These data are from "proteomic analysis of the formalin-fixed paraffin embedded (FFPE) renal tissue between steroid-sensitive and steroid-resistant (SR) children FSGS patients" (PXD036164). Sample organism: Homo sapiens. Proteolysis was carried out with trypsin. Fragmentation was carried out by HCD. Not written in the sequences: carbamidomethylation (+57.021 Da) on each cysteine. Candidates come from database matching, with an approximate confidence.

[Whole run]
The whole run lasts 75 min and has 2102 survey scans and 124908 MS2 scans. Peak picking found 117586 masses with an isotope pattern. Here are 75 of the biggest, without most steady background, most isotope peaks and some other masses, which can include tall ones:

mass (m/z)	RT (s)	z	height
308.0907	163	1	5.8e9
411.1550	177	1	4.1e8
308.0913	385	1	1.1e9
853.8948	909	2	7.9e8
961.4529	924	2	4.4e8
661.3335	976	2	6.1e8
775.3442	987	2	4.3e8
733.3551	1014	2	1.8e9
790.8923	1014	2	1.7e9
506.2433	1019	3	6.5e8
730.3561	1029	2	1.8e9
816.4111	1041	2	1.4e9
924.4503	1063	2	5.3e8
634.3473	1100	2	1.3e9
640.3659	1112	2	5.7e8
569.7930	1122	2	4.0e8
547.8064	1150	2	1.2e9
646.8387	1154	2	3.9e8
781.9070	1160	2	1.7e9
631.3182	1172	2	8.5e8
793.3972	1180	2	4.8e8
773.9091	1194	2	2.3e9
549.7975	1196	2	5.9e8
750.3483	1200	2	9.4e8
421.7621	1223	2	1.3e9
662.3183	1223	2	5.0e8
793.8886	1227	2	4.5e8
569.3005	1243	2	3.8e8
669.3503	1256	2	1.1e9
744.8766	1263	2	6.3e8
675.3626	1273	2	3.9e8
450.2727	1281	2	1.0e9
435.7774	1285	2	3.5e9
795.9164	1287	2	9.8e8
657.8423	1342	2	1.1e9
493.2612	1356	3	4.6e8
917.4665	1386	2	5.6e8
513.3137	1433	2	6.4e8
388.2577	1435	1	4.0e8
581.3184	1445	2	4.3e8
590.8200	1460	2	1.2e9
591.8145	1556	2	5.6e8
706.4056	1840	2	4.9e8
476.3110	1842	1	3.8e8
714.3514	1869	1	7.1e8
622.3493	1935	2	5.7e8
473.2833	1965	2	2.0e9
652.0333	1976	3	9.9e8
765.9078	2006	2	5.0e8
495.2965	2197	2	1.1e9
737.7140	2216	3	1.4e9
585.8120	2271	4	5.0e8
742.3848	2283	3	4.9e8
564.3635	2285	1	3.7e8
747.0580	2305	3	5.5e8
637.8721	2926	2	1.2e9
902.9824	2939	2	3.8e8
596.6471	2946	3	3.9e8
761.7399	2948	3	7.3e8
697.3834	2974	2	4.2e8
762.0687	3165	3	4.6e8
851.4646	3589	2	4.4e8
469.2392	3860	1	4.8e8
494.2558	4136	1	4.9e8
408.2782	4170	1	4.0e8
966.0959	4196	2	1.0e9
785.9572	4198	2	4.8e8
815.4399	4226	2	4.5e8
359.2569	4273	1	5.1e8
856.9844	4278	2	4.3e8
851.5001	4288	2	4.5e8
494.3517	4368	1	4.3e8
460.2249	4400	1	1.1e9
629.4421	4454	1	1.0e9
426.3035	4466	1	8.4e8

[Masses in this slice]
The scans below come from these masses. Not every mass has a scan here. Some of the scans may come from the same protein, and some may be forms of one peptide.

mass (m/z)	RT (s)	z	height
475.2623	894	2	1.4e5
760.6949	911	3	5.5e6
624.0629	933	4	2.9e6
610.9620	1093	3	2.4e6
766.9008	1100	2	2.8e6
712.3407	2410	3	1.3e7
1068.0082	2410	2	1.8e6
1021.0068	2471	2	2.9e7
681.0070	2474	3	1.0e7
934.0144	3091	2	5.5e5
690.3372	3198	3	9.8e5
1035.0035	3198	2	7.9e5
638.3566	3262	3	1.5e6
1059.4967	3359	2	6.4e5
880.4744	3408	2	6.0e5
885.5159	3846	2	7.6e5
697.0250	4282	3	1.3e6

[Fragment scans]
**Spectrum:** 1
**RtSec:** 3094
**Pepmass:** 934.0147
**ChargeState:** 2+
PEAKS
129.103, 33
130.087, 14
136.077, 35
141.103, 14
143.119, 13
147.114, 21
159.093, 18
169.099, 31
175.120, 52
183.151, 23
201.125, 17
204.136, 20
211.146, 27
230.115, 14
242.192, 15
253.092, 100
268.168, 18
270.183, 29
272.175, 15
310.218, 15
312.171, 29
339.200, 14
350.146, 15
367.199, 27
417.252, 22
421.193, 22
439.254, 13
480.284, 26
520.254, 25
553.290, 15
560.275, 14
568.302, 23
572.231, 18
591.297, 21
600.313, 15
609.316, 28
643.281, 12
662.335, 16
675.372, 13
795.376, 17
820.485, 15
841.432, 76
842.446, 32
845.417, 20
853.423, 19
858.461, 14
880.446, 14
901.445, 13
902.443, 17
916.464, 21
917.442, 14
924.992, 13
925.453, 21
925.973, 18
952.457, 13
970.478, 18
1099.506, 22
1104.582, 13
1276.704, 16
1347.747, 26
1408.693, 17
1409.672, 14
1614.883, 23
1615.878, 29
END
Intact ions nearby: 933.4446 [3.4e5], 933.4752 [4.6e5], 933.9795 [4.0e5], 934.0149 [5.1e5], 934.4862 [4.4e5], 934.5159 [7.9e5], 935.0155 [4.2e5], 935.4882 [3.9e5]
Identified fragments: 129.10 (y1-H2O); 130.09 (y1-NH3); 136.08 (Imm-Y); 147.11 (y1); 204.14 (y2); 253.09 (b2); 268.17 (int PAV); 350.15 (b3); 367.20 (y3); 480.28 (y4); 520.25 (b5); 591.30 (b6); 600.31 (b12-H2O++); 609.32 (b12++); 662.34 (b7); 858.46 (b9-H2O); 924.99 (precursor-H2O++); 1276.70 (y12); 1347.75 (y13)
Top candidate: DHPAVAATLNNLAVLYGK
Certainty: 99%
Alternative assignments: none found
Protein: Kinesin light chain 4 (KLC4, Q9NSK0) (or a close relative)

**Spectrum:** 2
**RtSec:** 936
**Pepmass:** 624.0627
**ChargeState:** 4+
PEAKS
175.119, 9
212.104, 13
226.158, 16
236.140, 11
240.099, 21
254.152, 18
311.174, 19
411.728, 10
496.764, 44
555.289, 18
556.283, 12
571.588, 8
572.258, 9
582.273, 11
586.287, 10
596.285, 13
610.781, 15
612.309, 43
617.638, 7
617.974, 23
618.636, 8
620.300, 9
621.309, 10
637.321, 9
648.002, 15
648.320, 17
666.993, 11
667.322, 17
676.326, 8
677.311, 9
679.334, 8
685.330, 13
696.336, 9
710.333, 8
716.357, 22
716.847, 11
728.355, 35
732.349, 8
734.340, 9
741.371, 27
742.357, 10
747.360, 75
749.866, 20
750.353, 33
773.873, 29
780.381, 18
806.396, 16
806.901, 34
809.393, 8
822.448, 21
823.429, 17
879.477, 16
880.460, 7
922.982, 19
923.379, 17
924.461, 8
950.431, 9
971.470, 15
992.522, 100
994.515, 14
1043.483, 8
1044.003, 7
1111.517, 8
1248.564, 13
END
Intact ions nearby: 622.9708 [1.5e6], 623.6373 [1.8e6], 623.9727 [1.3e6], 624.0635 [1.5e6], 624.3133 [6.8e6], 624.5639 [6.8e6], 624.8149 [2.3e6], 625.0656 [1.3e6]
Identified fragments: 175.12 (y1); 226.16 (a3); 236.14 (b3-H2O); 254.15 (b3); 311.17 (b4); 411.73 (y8++); 496.76 (y10++); 555.29 (y5); 612.31 (y6); 637.32 (y13++); 666.99 (y21+++); 667.32 (y21+++ 13C); 679.33 (y14-NH3++); 716.36 (y15++); 728.36 (y23+++); 742.36 (b17-H2O++); 747.36 (y24+++); 773.87 (y16++); 780.38 (y25+++); 822.45 (y8); 879.48 (y9); 971.47 (y20++); 992.52 (y10); 1043.48 (y22++); 1111.52 (b25++)
Top candidate: GPVGPSGPP[Oxidation]GKDGTSGHP[Oxidation]GPIGP[Oxidation]P[Oxidation]GPR
Certainty: 65%
Alternative assignments: none found
Protein: Collagen alpha-1(III) chain (COL3A1, P02461), if the peptide is right

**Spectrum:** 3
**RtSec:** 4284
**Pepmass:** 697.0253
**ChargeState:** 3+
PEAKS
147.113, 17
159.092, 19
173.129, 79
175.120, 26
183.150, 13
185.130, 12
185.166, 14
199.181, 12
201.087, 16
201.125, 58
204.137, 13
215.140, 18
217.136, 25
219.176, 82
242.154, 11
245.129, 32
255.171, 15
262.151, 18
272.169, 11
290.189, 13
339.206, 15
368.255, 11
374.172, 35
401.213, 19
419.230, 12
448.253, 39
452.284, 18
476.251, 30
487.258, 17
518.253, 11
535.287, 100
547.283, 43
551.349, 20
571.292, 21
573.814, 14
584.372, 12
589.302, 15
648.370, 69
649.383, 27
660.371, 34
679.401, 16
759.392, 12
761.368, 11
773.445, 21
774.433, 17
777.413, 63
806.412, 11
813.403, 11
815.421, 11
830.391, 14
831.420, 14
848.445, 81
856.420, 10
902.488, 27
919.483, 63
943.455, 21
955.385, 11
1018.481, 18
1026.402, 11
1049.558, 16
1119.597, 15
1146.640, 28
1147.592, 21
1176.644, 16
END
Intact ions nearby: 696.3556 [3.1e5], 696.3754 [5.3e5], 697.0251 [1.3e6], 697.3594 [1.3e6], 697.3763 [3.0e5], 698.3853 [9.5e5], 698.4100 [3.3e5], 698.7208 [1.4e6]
Identified fragments: 173.13 (a2); 175.12 (y1); 185.13 (int LA); 201.09 (int AE); 201.13 (b2); 245.13 (y2-NH3); 262.15 (y2); 448.25 (y4); 518.25 (b5-H2O); 535.29 (y5); 589.30 (b6-H2O); 648.37 (y6); 759.39 (y7-H2O); 777.41 (y7); 831.42 (y8-NH3); 848.45 (y8); 919.48 (y9); 1119.60 (y11)
Top candidate: SLFSTAFSESLAAEISSVSR
Certainty: 99%
Alternative assignments: none found
Protein: Rab11 family-interacting protein 3 (RAB11FIP3, O75154)

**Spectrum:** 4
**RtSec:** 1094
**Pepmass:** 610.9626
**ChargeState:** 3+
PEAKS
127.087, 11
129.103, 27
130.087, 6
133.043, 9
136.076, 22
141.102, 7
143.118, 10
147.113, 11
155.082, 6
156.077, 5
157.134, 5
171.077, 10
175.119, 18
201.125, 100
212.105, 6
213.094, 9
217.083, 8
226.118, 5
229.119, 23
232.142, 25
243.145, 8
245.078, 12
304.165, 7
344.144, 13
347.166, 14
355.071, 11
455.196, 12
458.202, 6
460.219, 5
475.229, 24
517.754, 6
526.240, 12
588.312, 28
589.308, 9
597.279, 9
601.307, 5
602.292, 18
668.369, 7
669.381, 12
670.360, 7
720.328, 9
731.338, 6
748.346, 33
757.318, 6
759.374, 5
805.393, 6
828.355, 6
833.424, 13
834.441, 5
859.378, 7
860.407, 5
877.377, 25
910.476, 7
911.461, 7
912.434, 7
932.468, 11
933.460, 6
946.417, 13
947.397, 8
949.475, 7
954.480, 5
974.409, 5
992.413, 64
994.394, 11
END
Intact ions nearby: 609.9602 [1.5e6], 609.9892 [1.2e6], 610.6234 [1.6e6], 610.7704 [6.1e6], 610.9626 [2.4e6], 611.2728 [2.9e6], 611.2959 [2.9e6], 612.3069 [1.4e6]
Identified fragments: 133.04 (Imm-C(cam)); 136.08 (Imm-Y); 156.08 (y1); 213.09 (y2); 455.20 (y5); 526.24 (y6); 597.28 (y7); 720.33 (b7); 757.32 (y8); 828.36 (y9); 833.42 (b8); 932.47 (b9)
Top candidate: KEGGQYGLVAACAAGGQGH
Certainty: 90%
Alternative assignments: none found
Protein: Trifunctional enzyme subunit beta, mitochondrial (HADHB, P55084)

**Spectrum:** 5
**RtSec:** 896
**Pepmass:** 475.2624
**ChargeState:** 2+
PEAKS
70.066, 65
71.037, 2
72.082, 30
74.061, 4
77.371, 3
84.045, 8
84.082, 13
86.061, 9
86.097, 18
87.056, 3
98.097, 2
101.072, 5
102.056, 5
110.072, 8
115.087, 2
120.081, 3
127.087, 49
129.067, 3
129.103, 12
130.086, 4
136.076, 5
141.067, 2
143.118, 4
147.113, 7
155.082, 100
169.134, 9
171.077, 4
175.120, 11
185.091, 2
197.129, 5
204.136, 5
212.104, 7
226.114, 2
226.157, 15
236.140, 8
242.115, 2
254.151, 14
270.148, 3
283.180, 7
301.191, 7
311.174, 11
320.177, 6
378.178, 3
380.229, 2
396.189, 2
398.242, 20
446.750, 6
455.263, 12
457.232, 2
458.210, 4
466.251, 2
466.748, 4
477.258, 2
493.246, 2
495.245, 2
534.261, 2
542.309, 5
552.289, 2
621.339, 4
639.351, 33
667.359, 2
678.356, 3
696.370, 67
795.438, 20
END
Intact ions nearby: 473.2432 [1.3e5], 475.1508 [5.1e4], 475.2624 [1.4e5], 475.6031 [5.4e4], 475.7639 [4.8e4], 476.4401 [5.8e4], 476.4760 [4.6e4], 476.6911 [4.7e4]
Identified fragments: 70.07 (Imm-P); 72.08 (Imm-V); 84.08 (Imm-K-NH3); 127.09 (a2); 129.10 (y1-H2O); 130.09 (y1-NH3); 147.11 (y1); 155.08 (b2); 169.13 (int PV-CO); 197.13 (int PV); 204.14 (y2); 226.16 (a3); 236.14 (b3-H2O); 242.12 (int GPS); 254.15 (b3); 283.18 (y3-H2O); 301.19 (y3); 311.17 (b4); 320.18 (y7++); 380.23 (y4-H2O); 398.24 (y4); 446.75 (y10++); 455.26 (y5); 466.25 (precursor-H2O++); 466.75 (precursor-NH3++); 493.25 (int PSGPPG); 534.26 (b7-H2O); 552.29 (b7); 621.34 (y7-H2O); 639.35 (y7); 678.36 (y8-H2O); 696.37 (y8); 795.44 (y9)
Top candidate: GPVGPSGPPGK
Certainty: 99%
Alternative assignments: none found
Protein: Collagen alpha-1(III) chain (COL3A1, P02461)

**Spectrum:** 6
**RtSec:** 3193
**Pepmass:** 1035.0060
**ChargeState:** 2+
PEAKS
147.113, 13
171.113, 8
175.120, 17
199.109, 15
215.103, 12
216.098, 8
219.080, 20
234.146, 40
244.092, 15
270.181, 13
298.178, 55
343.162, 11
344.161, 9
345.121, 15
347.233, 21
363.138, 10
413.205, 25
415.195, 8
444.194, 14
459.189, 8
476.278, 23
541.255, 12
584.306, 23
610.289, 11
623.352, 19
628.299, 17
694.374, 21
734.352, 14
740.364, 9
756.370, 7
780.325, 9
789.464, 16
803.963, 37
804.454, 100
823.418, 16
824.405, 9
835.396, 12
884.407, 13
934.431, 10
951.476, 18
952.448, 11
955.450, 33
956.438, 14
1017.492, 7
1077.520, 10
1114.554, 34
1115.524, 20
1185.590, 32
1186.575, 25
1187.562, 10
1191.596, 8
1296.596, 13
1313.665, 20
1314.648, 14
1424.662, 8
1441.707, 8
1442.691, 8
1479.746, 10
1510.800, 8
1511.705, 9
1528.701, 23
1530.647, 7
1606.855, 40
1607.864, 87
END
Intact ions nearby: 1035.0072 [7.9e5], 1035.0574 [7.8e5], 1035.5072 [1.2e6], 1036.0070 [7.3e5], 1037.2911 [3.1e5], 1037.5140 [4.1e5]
Identified fragments: 147.11 (y1); 171.11 (a2); 199.11 (b2); 215.10 (int VD); 216.10 (int QS); 234.15 (y2); 244.09 (int DQ); 270.18 (a3); 298.18 (b3); 343.16 (int VDQ); 347.23 (y3); 413.21 (b4); 415.20 (int SQQA); 476.28 (y4); 541.26 (b5); 610.29 (b6-H2O); 623.35 (y5); 628.30 (b6); 694.37 (y6); 823.42 (y7); 884.41 (b8); 951.48 (y8); 955.45 (b9); 1114.55 (y9); 1185.59 (y10); 1296.60 (y11-NH3); 1424.66 (y12-NH3); 1441.71 (y12); 1511.71 (y13-NH3); 1528.70 (y13)
Top candidate: [Formyl]-GIVDQSQQAYQEAFEISK
Certainty: 90%
Alternative assignments: none found
Protein: 14-3-3 protein zeta/delta (YWHAZ, P63104)

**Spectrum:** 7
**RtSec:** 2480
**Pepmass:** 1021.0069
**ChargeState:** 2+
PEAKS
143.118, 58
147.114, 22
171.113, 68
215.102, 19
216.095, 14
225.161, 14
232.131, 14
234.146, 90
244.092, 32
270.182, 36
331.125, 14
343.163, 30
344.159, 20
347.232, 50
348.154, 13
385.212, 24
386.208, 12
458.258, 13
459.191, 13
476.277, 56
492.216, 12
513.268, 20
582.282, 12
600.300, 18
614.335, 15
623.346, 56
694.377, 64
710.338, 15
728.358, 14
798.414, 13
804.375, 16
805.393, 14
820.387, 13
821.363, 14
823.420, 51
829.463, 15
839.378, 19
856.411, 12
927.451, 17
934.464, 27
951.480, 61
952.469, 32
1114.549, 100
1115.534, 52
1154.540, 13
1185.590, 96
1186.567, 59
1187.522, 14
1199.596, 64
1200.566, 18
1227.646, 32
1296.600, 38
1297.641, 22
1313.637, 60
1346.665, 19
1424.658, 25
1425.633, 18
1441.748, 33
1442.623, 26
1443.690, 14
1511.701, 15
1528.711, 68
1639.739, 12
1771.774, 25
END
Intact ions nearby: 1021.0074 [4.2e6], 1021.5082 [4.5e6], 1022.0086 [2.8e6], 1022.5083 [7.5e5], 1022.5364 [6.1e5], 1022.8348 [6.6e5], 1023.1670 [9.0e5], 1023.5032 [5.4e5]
Compared with scan 6, the neutral mass is about 28.00 Da lighter. Recurring here: scan 6's y4, y5, y6, y7, y8, y9, y10 and y13. Shifted by that mass: scan 6's b2 to 171.11, b3 to 270.18, b4 to 385.21, b5 to 513.27, b6 to 600.30.
Identified fragments: 143.12 (a2); 147.11 (y1); 171.11 (b2); 215.10 (int VD); 234.15 (y2); 244.09 (int DQ); 270.18 (b3); 331.13 (int DQS); 343.16 (int VDQ); 344.16 (int QSQ); 347.23 (y3); 348.15 (int EAF); 385.21 (b4); 458.26 (y4-H2O); 476.28 (y4); 513.27 (b5); 582.28 (b6-H2O); 600.30 (b6); 623.35 (y5); 694.38 (y6); 710.34 (b7-H2O); 728.36 (b7); 820.39 (y14-NH3++); 823.42 (y7); 839.38 (b8-NH3); 856.41 (b8); 927.45 (b9); 934.46 (y8-NH3); 951.48 (y8); 1114.55 (y9); 1185.59 (y10); 1200.57 (b11-H2O); 1296.60 (y11-NH3); 1313.64 (y11); 1424.66 (y12-NH3); 1511.70 (y13-NH3); 1528.71 (y13); 1639.74 (y14-NH3)
Top candidate: GIVDQSQQAYQEAFEISK
Certainty: 99%
Alternative assignments: none found
Protein: 14-3-3 protein zeta/delta (YWHAZ, P63104)

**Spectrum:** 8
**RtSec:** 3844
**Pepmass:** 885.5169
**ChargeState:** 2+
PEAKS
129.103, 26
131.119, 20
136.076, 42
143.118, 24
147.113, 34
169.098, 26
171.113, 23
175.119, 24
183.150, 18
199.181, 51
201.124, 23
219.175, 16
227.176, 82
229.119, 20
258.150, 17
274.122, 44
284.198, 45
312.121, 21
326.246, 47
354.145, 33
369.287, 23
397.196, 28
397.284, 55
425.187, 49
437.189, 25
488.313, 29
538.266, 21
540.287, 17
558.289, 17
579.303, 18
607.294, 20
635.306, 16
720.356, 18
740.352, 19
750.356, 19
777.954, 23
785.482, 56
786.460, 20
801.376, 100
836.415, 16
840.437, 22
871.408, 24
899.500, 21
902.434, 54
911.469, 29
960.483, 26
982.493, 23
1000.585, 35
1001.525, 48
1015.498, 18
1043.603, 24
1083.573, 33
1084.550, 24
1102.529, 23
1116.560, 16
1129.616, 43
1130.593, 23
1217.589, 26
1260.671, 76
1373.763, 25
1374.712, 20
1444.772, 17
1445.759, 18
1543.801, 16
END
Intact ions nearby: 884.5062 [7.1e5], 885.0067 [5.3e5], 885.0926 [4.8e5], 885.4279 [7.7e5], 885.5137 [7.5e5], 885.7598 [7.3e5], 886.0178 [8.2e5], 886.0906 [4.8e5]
Identified fragments: 129.10 (y1-H2O); 147.11 (y1); 199.18 (a2); 227.18 (b2); 284.20 (int IVA); 326.25 (b3); 369.29 (a4); 397.28 (b4); 488.31 (y4); 785.48 (y7); 1000.59 (y9); 1129.62 (y10); 1260.67 (y11); 1373.76 (y12); 1444.77 (y13)
Top candidate: IIVAIMETNPSILEVK
Certainty: 99%
Alternative assignments: none found
Protein: Rab11 family-interacting protein 3 (RAB11FIP3, O75154)

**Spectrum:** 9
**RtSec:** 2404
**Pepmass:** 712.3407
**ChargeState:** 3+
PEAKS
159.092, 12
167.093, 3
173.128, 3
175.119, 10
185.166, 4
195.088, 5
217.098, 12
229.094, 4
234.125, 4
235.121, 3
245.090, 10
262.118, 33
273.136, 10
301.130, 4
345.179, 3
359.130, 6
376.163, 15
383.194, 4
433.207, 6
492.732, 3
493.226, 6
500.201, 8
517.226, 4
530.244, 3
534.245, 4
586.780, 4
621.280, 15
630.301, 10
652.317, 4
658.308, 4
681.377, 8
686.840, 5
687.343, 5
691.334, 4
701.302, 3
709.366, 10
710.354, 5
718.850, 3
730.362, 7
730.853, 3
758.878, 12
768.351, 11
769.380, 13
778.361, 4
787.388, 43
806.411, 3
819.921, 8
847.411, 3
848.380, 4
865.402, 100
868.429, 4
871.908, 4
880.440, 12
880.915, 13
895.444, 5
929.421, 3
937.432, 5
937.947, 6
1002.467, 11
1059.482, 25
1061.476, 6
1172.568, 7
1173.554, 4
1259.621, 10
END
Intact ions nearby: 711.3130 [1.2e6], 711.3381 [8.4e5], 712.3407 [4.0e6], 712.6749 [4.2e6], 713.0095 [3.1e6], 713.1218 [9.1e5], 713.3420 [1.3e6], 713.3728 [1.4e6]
Identified fragments: 159.09 (Imm-W); 167.09 (int GH-CO); 175.12 (y1); 195.09 (int GH); 229.09 (int NN); 234.13 (a2); 235.12 (int HP); 245.09 (b2-NH3); 262.12 (b2); 273.14 (int NW-CO); 301.13 (int NW); 345.18 (int GSLS); 359.13 (b3-NH3); 376.16 (b3); 433.21 (y8++); 492.73 (y9-H2O++); 493.23 (y4); 530.24 (y10++); 586.78 (y11++); 621.28 (y6); 630.30 (y12++); 686.84 (y13++); 687.34 (y13++ 13C); 730.36 (y14++); 758.88 (y15++); 768.35 (y7); 778.36 (y16-H2O++); 787.39 (y16++); 848.38 (y8-NH3); 865.40 (y8); 871.91 (y17-NH3++); 937.43 (y18++); 1002.47 (y9); 1059.48 (y10); 1172.57 (y11)
Top candidate: FNNWGGSLSLGHPFGATGCR
Certainty: 99%
Alternative assignments: none found
Protein: Trifunctional enzyme subunit beta, mitochondrial (HADHB, P55084)

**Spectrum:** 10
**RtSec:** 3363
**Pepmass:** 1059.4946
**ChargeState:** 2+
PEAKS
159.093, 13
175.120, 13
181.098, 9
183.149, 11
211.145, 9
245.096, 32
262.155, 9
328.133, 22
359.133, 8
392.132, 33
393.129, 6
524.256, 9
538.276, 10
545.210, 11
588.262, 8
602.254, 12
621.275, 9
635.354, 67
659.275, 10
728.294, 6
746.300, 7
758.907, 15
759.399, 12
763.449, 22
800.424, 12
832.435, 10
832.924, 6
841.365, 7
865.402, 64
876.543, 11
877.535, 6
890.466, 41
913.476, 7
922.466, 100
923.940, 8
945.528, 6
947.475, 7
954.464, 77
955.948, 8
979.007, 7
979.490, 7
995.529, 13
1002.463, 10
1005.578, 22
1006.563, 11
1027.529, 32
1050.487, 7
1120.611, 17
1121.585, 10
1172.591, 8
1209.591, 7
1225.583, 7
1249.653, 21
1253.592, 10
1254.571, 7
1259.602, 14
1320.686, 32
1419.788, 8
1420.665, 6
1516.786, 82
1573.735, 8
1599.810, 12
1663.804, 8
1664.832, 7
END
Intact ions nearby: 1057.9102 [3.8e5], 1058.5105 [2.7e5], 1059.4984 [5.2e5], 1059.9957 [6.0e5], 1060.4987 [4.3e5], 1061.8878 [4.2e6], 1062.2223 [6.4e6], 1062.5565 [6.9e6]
Identified fragments: 159.09 (Imm-W); 175.12 (y1); 245.10 (b2); 359.13 (b3); 545.21 (b4); 621.28 (y6); 746.30 (b7); 841.37 (b8-H2O); 865.40 (y8); 1002.46 (y9); 1050.49 (precursor-H2O++); 1225.58 (a12); 1253.59 (b12); 1259.60 (y12); 1573.74 (y16)
Top candidate: FN[Ammonia-loss]NWGGSLSLGHPFGATGCR
Certainty: 30%
Alternative assignments: FNN[Ammonia-loss]WGGSLSLGHPFGATGCR [5%]
Protein: Trifunctional enzyme subunit beta, mitochondrial (HADHB, P55084), if the peptide is right

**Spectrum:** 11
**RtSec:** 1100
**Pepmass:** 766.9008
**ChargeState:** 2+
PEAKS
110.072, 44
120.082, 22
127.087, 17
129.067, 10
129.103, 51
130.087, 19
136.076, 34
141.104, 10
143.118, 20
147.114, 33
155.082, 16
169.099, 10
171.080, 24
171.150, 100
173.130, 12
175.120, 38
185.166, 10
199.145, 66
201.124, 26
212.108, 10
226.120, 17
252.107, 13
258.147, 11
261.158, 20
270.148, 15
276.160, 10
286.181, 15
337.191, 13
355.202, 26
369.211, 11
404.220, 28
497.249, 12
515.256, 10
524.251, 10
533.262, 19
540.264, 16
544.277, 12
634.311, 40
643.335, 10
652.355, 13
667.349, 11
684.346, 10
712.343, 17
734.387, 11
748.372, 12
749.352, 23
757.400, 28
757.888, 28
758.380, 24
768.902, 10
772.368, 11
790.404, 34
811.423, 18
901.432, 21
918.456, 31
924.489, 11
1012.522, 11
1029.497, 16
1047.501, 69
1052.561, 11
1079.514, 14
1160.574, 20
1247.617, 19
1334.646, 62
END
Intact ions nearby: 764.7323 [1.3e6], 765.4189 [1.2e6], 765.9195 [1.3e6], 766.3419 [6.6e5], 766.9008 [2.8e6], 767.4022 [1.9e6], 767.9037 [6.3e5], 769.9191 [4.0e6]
Identified fragments: 129.07 (int GA); 129.10 (y1-H2O); 130.09 (y1-NH3); 147.11 (y1); 171.15 (a2); 173.13 (int SI-CO); 199.15 (b2); 201.12 (int SI); 258.15 (y2-H2O); 276.16 (y2); 286.18 (b3); 355.20 (b4-H2O); 404.22 (y4); 515.26 (y5-H2O); 524.25 (y9++); 533.26 (y5); 634.31 (y6); 757.89 (precursor-H2O++); 758.38 (precursor-NH3++); 790.40 (y7); 901.43 (y8-NH3); 918.46 (y8); 1029.50 (y9-H2O); 1047.50 (y9); 1160.57 (y10); 1247.62 (y11); 1334.65 (y12)
Top candidate: VVSSIEQK[Formyl]TEGAEK
Certainty: 90%
Alternative assignments: none found
Protein: 14-3-3 protein zeta/delta (YWHAZ, P63104)

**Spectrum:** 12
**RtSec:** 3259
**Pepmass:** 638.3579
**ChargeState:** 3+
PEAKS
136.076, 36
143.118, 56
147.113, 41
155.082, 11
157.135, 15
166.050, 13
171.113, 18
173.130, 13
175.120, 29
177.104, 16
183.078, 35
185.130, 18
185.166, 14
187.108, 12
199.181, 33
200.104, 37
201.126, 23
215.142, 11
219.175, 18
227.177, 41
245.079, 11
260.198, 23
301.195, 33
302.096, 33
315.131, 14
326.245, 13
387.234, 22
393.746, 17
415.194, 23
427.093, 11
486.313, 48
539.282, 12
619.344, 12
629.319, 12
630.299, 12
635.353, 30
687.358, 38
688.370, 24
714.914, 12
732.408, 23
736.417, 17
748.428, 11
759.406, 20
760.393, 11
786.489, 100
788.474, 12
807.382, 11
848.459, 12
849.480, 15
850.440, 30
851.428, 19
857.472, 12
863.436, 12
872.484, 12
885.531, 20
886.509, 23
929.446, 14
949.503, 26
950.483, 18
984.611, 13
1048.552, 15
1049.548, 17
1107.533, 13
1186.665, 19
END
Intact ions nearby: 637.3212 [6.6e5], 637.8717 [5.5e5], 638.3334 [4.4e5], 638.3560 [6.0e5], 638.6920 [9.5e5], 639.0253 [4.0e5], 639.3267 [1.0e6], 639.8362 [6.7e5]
Identified fragments: 147.11 (y1); 183.08 (b2-NH3); 187.11 (y2-NH3); 200.10 (b2); 302.10 (int DEG); 315.13 (b3); 393.75 (y7++); 786.49 (y7); 848.46 (y16-H2O++); 857.47 (y16++); 984.61 (y9); 1186.67 (y11)
Top candidate: AQDEGLLSDVVPFK[Methyl]VPGK
Certainty: 25%
Alternative assignments: AQDEGLLSDVVPFKVPGK[Methyl] [5%]
Protein: Trifunctional enzyme subunit beta, mitochondrial (HADHB, P55084), if the peptide is right

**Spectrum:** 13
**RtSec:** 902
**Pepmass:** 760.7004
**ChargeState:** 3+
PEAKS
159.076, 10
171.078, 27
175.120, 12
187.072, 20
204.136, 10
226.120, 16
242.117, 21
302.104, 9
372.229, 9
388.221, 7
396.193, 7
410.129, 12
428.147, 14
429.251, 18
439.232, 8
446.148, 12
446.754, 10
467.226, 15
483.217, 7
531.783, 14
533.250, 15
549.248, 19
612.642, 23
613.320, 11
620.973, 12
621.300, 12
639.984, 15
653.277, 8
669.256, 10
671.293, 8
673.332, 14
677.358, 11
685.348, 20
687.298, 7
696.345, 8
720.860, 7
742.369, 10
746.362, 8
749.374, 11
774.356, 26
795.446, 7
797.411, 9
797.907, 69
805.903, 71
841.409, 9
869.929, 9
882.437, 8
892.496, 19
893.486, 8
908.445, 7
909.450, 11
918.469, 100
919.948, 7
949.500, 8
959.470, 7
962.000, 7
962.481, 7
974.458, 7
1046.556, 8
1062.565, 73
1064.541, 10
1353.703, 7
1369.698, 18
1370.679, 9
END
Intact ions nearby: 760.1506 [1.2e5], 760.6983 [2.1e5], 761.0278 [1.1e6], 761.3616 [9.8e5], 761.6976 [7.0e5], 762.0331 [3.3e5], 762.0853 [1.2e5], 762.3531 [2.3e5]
Identified fragments: 159.08 (a2); 171.08 (int P[Oxidation]G); 187.07 (b2); 204.14 (y2); 226.12 (int PGA); 242.12 (int GSP); 372.23 (y4); 396.19 (int PGAP[Oxidation]G); 428.15 (b5-NH3); 429.25 (y5); 446.75 (y10++); 467.23 (int PGAP[Oxidation]GA); 531.78 (y12++); 549.25 (int P[Oxidation]GAP[Oxidation]GH); 685.35 (y15++); 720.86 (y16++); 749.37 (y17++); 795.45 (y9); 805.90 (y18++); 841.41 (y19++); 869.93 (y20++); 892.50 (y10); 918.47 (y21++); 949.50 (y11); 1062.57 (y12); 1369.70 (y15)
Top candidate: GENGSPGAP[Oxidation]GAP[Oxidation]GHP[Oxidation]GPP[Oxidation]GPVGPAGK
Certainty: 50%
Alternative assignments: GENGSP[Oxidation]GAPGAP[Oxidation]GHP[Oxidation]GPP[Oxidation]GPVGPAGK [15%]
Protein: Collagen alpha-1(III) chain (COL3A1, P02461), if the peptide is right

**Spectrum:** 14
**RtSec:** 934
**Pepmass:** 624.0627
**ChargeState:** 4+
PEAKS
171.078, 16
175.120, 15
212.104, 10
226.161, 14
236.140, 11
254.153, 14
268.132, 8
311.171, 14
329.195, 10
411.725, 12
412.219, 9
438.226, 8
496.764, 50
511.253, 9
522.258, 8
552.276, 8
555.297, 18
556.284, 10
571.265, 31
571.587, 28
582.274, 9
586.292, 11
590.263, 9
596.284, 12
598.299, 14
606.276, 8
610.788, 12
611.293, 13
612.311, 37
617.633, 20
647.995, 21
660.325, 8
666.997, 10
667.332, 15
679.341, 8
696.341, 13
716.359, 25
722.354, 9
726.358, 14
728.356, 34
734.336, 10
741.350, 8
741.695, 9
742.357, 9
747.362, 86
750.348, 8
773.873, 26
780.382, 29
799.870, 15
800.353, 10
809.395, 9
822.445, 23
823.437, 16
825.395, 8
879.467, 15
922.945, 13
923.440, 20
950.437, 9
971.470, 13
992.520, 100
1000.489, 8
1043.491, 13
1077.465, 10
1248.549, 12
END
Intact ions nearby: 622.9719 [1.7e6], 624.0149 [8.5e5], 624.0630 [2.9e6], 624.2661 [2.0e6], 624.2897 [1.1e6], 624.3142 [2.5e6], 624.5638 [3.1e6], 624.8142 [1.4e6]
Relative to scan 5, this peptide measures about 1543.71 Da heavier. Shared peaks include scan 5's b3, b4 and b7.
Identified fragments: 171.08 (int P[Oxidation]G); 175.12 (y1); 236.14 (b3-H2O); 254.15 (b3); 268.13 (int GPP[Oxidation]); 311.17 (b4); 329.20 (y3); 411.73 (y8++); 496.76 (y10++); 511.25 (int PP[Oxidation]GKD); 552.28 (b7); 555.30 (y5); 610.79 (b14++); 611.29 (b14++ 13C); 612.31 (y6); 648.00 (y20+++); 667.00 (y21+++); 667.33 (y21+++ 13C); 679.34 (y14-NH3++); 716.36 (y15++); 722.35 (b24+++); 728.36 (y23+++); 741.35 (b25+++); 742.36 (b17-H2O++); 747.36 (y24+++); 773.87 (y16++); 780.38 (y25+++); 822.45 (y8); 879.47 (y9); 922.95 (y19++); 923.44 (y19++ 13C); 971.47 (y20++); 992.52 (y10); 1043.49 (y22++)
Top candidate: GPVGPSGPP[Oxidation]GKDGTSGHP[Oxidation]GPIGP[Oxidation]P[Oxidation]GPR
Certainty: 60%
Alternative assignments: GPVGPSGPP[Oxidation]GKDGTSGHP[Oxidation]GPIGPP[Oxidation]GP[Oxidation]R [10%]
Protein: Collagen alpha-1(III) chain (COL3A1, P02461), if the peptide is right

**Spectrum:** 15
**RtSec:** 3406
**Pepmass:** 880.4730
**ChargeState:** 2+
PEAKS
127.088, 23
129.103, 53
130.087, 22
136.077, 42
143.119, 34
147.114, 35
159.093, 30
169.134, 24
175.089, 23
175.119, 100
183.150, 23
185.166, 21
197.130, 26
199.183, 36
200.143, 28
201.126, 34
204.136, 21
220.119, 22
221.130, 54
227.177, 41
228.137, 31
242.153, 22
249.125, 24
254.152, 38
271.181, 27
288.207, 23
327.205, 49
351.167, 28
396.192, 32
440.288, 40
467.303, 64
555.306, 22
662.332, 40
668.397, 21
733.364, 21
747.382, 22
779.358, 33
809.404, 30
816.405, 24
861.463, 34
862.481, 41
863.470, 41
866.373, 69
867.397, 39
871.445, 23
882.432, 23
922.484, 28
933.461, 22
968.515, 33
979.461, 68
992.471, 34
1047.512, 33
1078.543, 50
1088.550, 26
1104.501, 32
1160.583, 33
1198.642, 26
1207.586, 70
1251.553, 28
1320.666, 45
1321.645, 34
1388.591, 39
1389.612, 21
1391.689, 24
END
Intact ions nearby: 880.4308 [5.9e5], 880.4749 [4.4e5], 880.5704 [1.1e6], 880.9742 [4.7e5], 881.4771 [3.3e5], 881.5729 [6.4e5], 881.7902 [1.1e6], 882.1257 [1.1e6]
Identified fragments: 175.12 (y1); 199.18 (a2); 227.18 (b2); 327.21 (int LAAA); 440.29 (b5); 866.37 (y7); 979.46 (y8); 1078.54 (y9); 1207.59 (y10); 1320.67 (y11); 1391.69 (y12)
Top candidate: ILAAAIEVLSTEDCVR
Certainty: 90%
Alternative assignments: none found
Protein: Probable proline--tRNA ligase, mitochondrial (PARS2, Q7L3T8)

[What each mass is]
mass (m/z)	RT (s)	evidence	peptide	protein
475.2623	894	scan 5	GPVGPSGPPGK	COL3A1
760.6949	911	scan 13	GENGSPGAP[Oxidation]GAP[Oxidation]GHP[Oxidation]GPP[Oxidation]GPVGPAGK (only a guess)	COL3A1, if the peptide is right
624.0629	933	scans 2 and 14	GPVGPSGPP[Oxidation]GKDGTSGHP[Oxidation]GPIGP[Oxidation]P[Oxidation]GPR (uncertain)	COL3A1, if the peptide is right
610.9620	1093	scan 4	KEGGQYGLVAACAAGGQGH	HADHB
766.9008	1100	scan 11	VVSSIEQK[Formyl]TEGAEK	YWHAZ
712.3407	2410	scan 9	FNNWGGSLSLGHPFGATGCR	HADHB
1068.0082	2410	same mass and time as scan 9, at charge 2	FNNWGGSLSLGHPFGATGCR	HADHB
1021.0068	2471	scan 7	GIVDQSQQAYQEAFEISK	YWHAZ
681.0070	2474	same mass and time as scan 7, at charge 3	GIVDQSQQAYQEAFEISK	YWHAZ
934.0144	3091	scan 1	DHPAVAATLNNLAVLYGK	KLC4 (or a close relative)
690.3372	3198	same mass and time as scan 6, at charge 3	[Formyl]-GIVDQSQQAYQEAFEISK	YWHAZ
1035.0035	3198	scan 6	[Formyl]-GIVDQSQQAYQEAFEISK	YWHAZ
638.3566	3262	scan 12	AQDEGLLSDVVPFK[Methyl]VPGK (only a guess)	HADHB, if the peptide is right
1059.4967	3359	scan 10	FN[Ammonia-loss]NWGGSLSLGHPFGATGCR (only a guess)	HADHB, if the peptide is right
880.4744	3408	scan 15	ILAAAIEVLSTEDCVR	PARS2
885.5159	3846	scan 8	IIVAIMETNPSILEVK	RAB11FIP3
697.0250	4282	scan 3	SLFSTAFSESLAAEISSVSR	RAB11FIP3

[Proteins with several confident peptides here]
- Scans 3 and 8: 2 peptides of Rab11 family-interacting protein 3 (RAB11FIP3, O75154). These scans cover residues 698-717 and 741-756 of its 756 residues.
- Scans 4 and 9: 2 peptides of Trifunctional enzyme subunit beta, mitochondrial (HADHB, P55084). These scans cover residues 417-436 and 447-465 of its 474 residues. Scans 10 and 12 may belong here too.
- Scans 6, 7 and 11: 2 peptides of 14-3-3 protein zeta/delta (YWHAZ, P63104). These scans cover residues 61-74 and 140-157 of its 245 residues.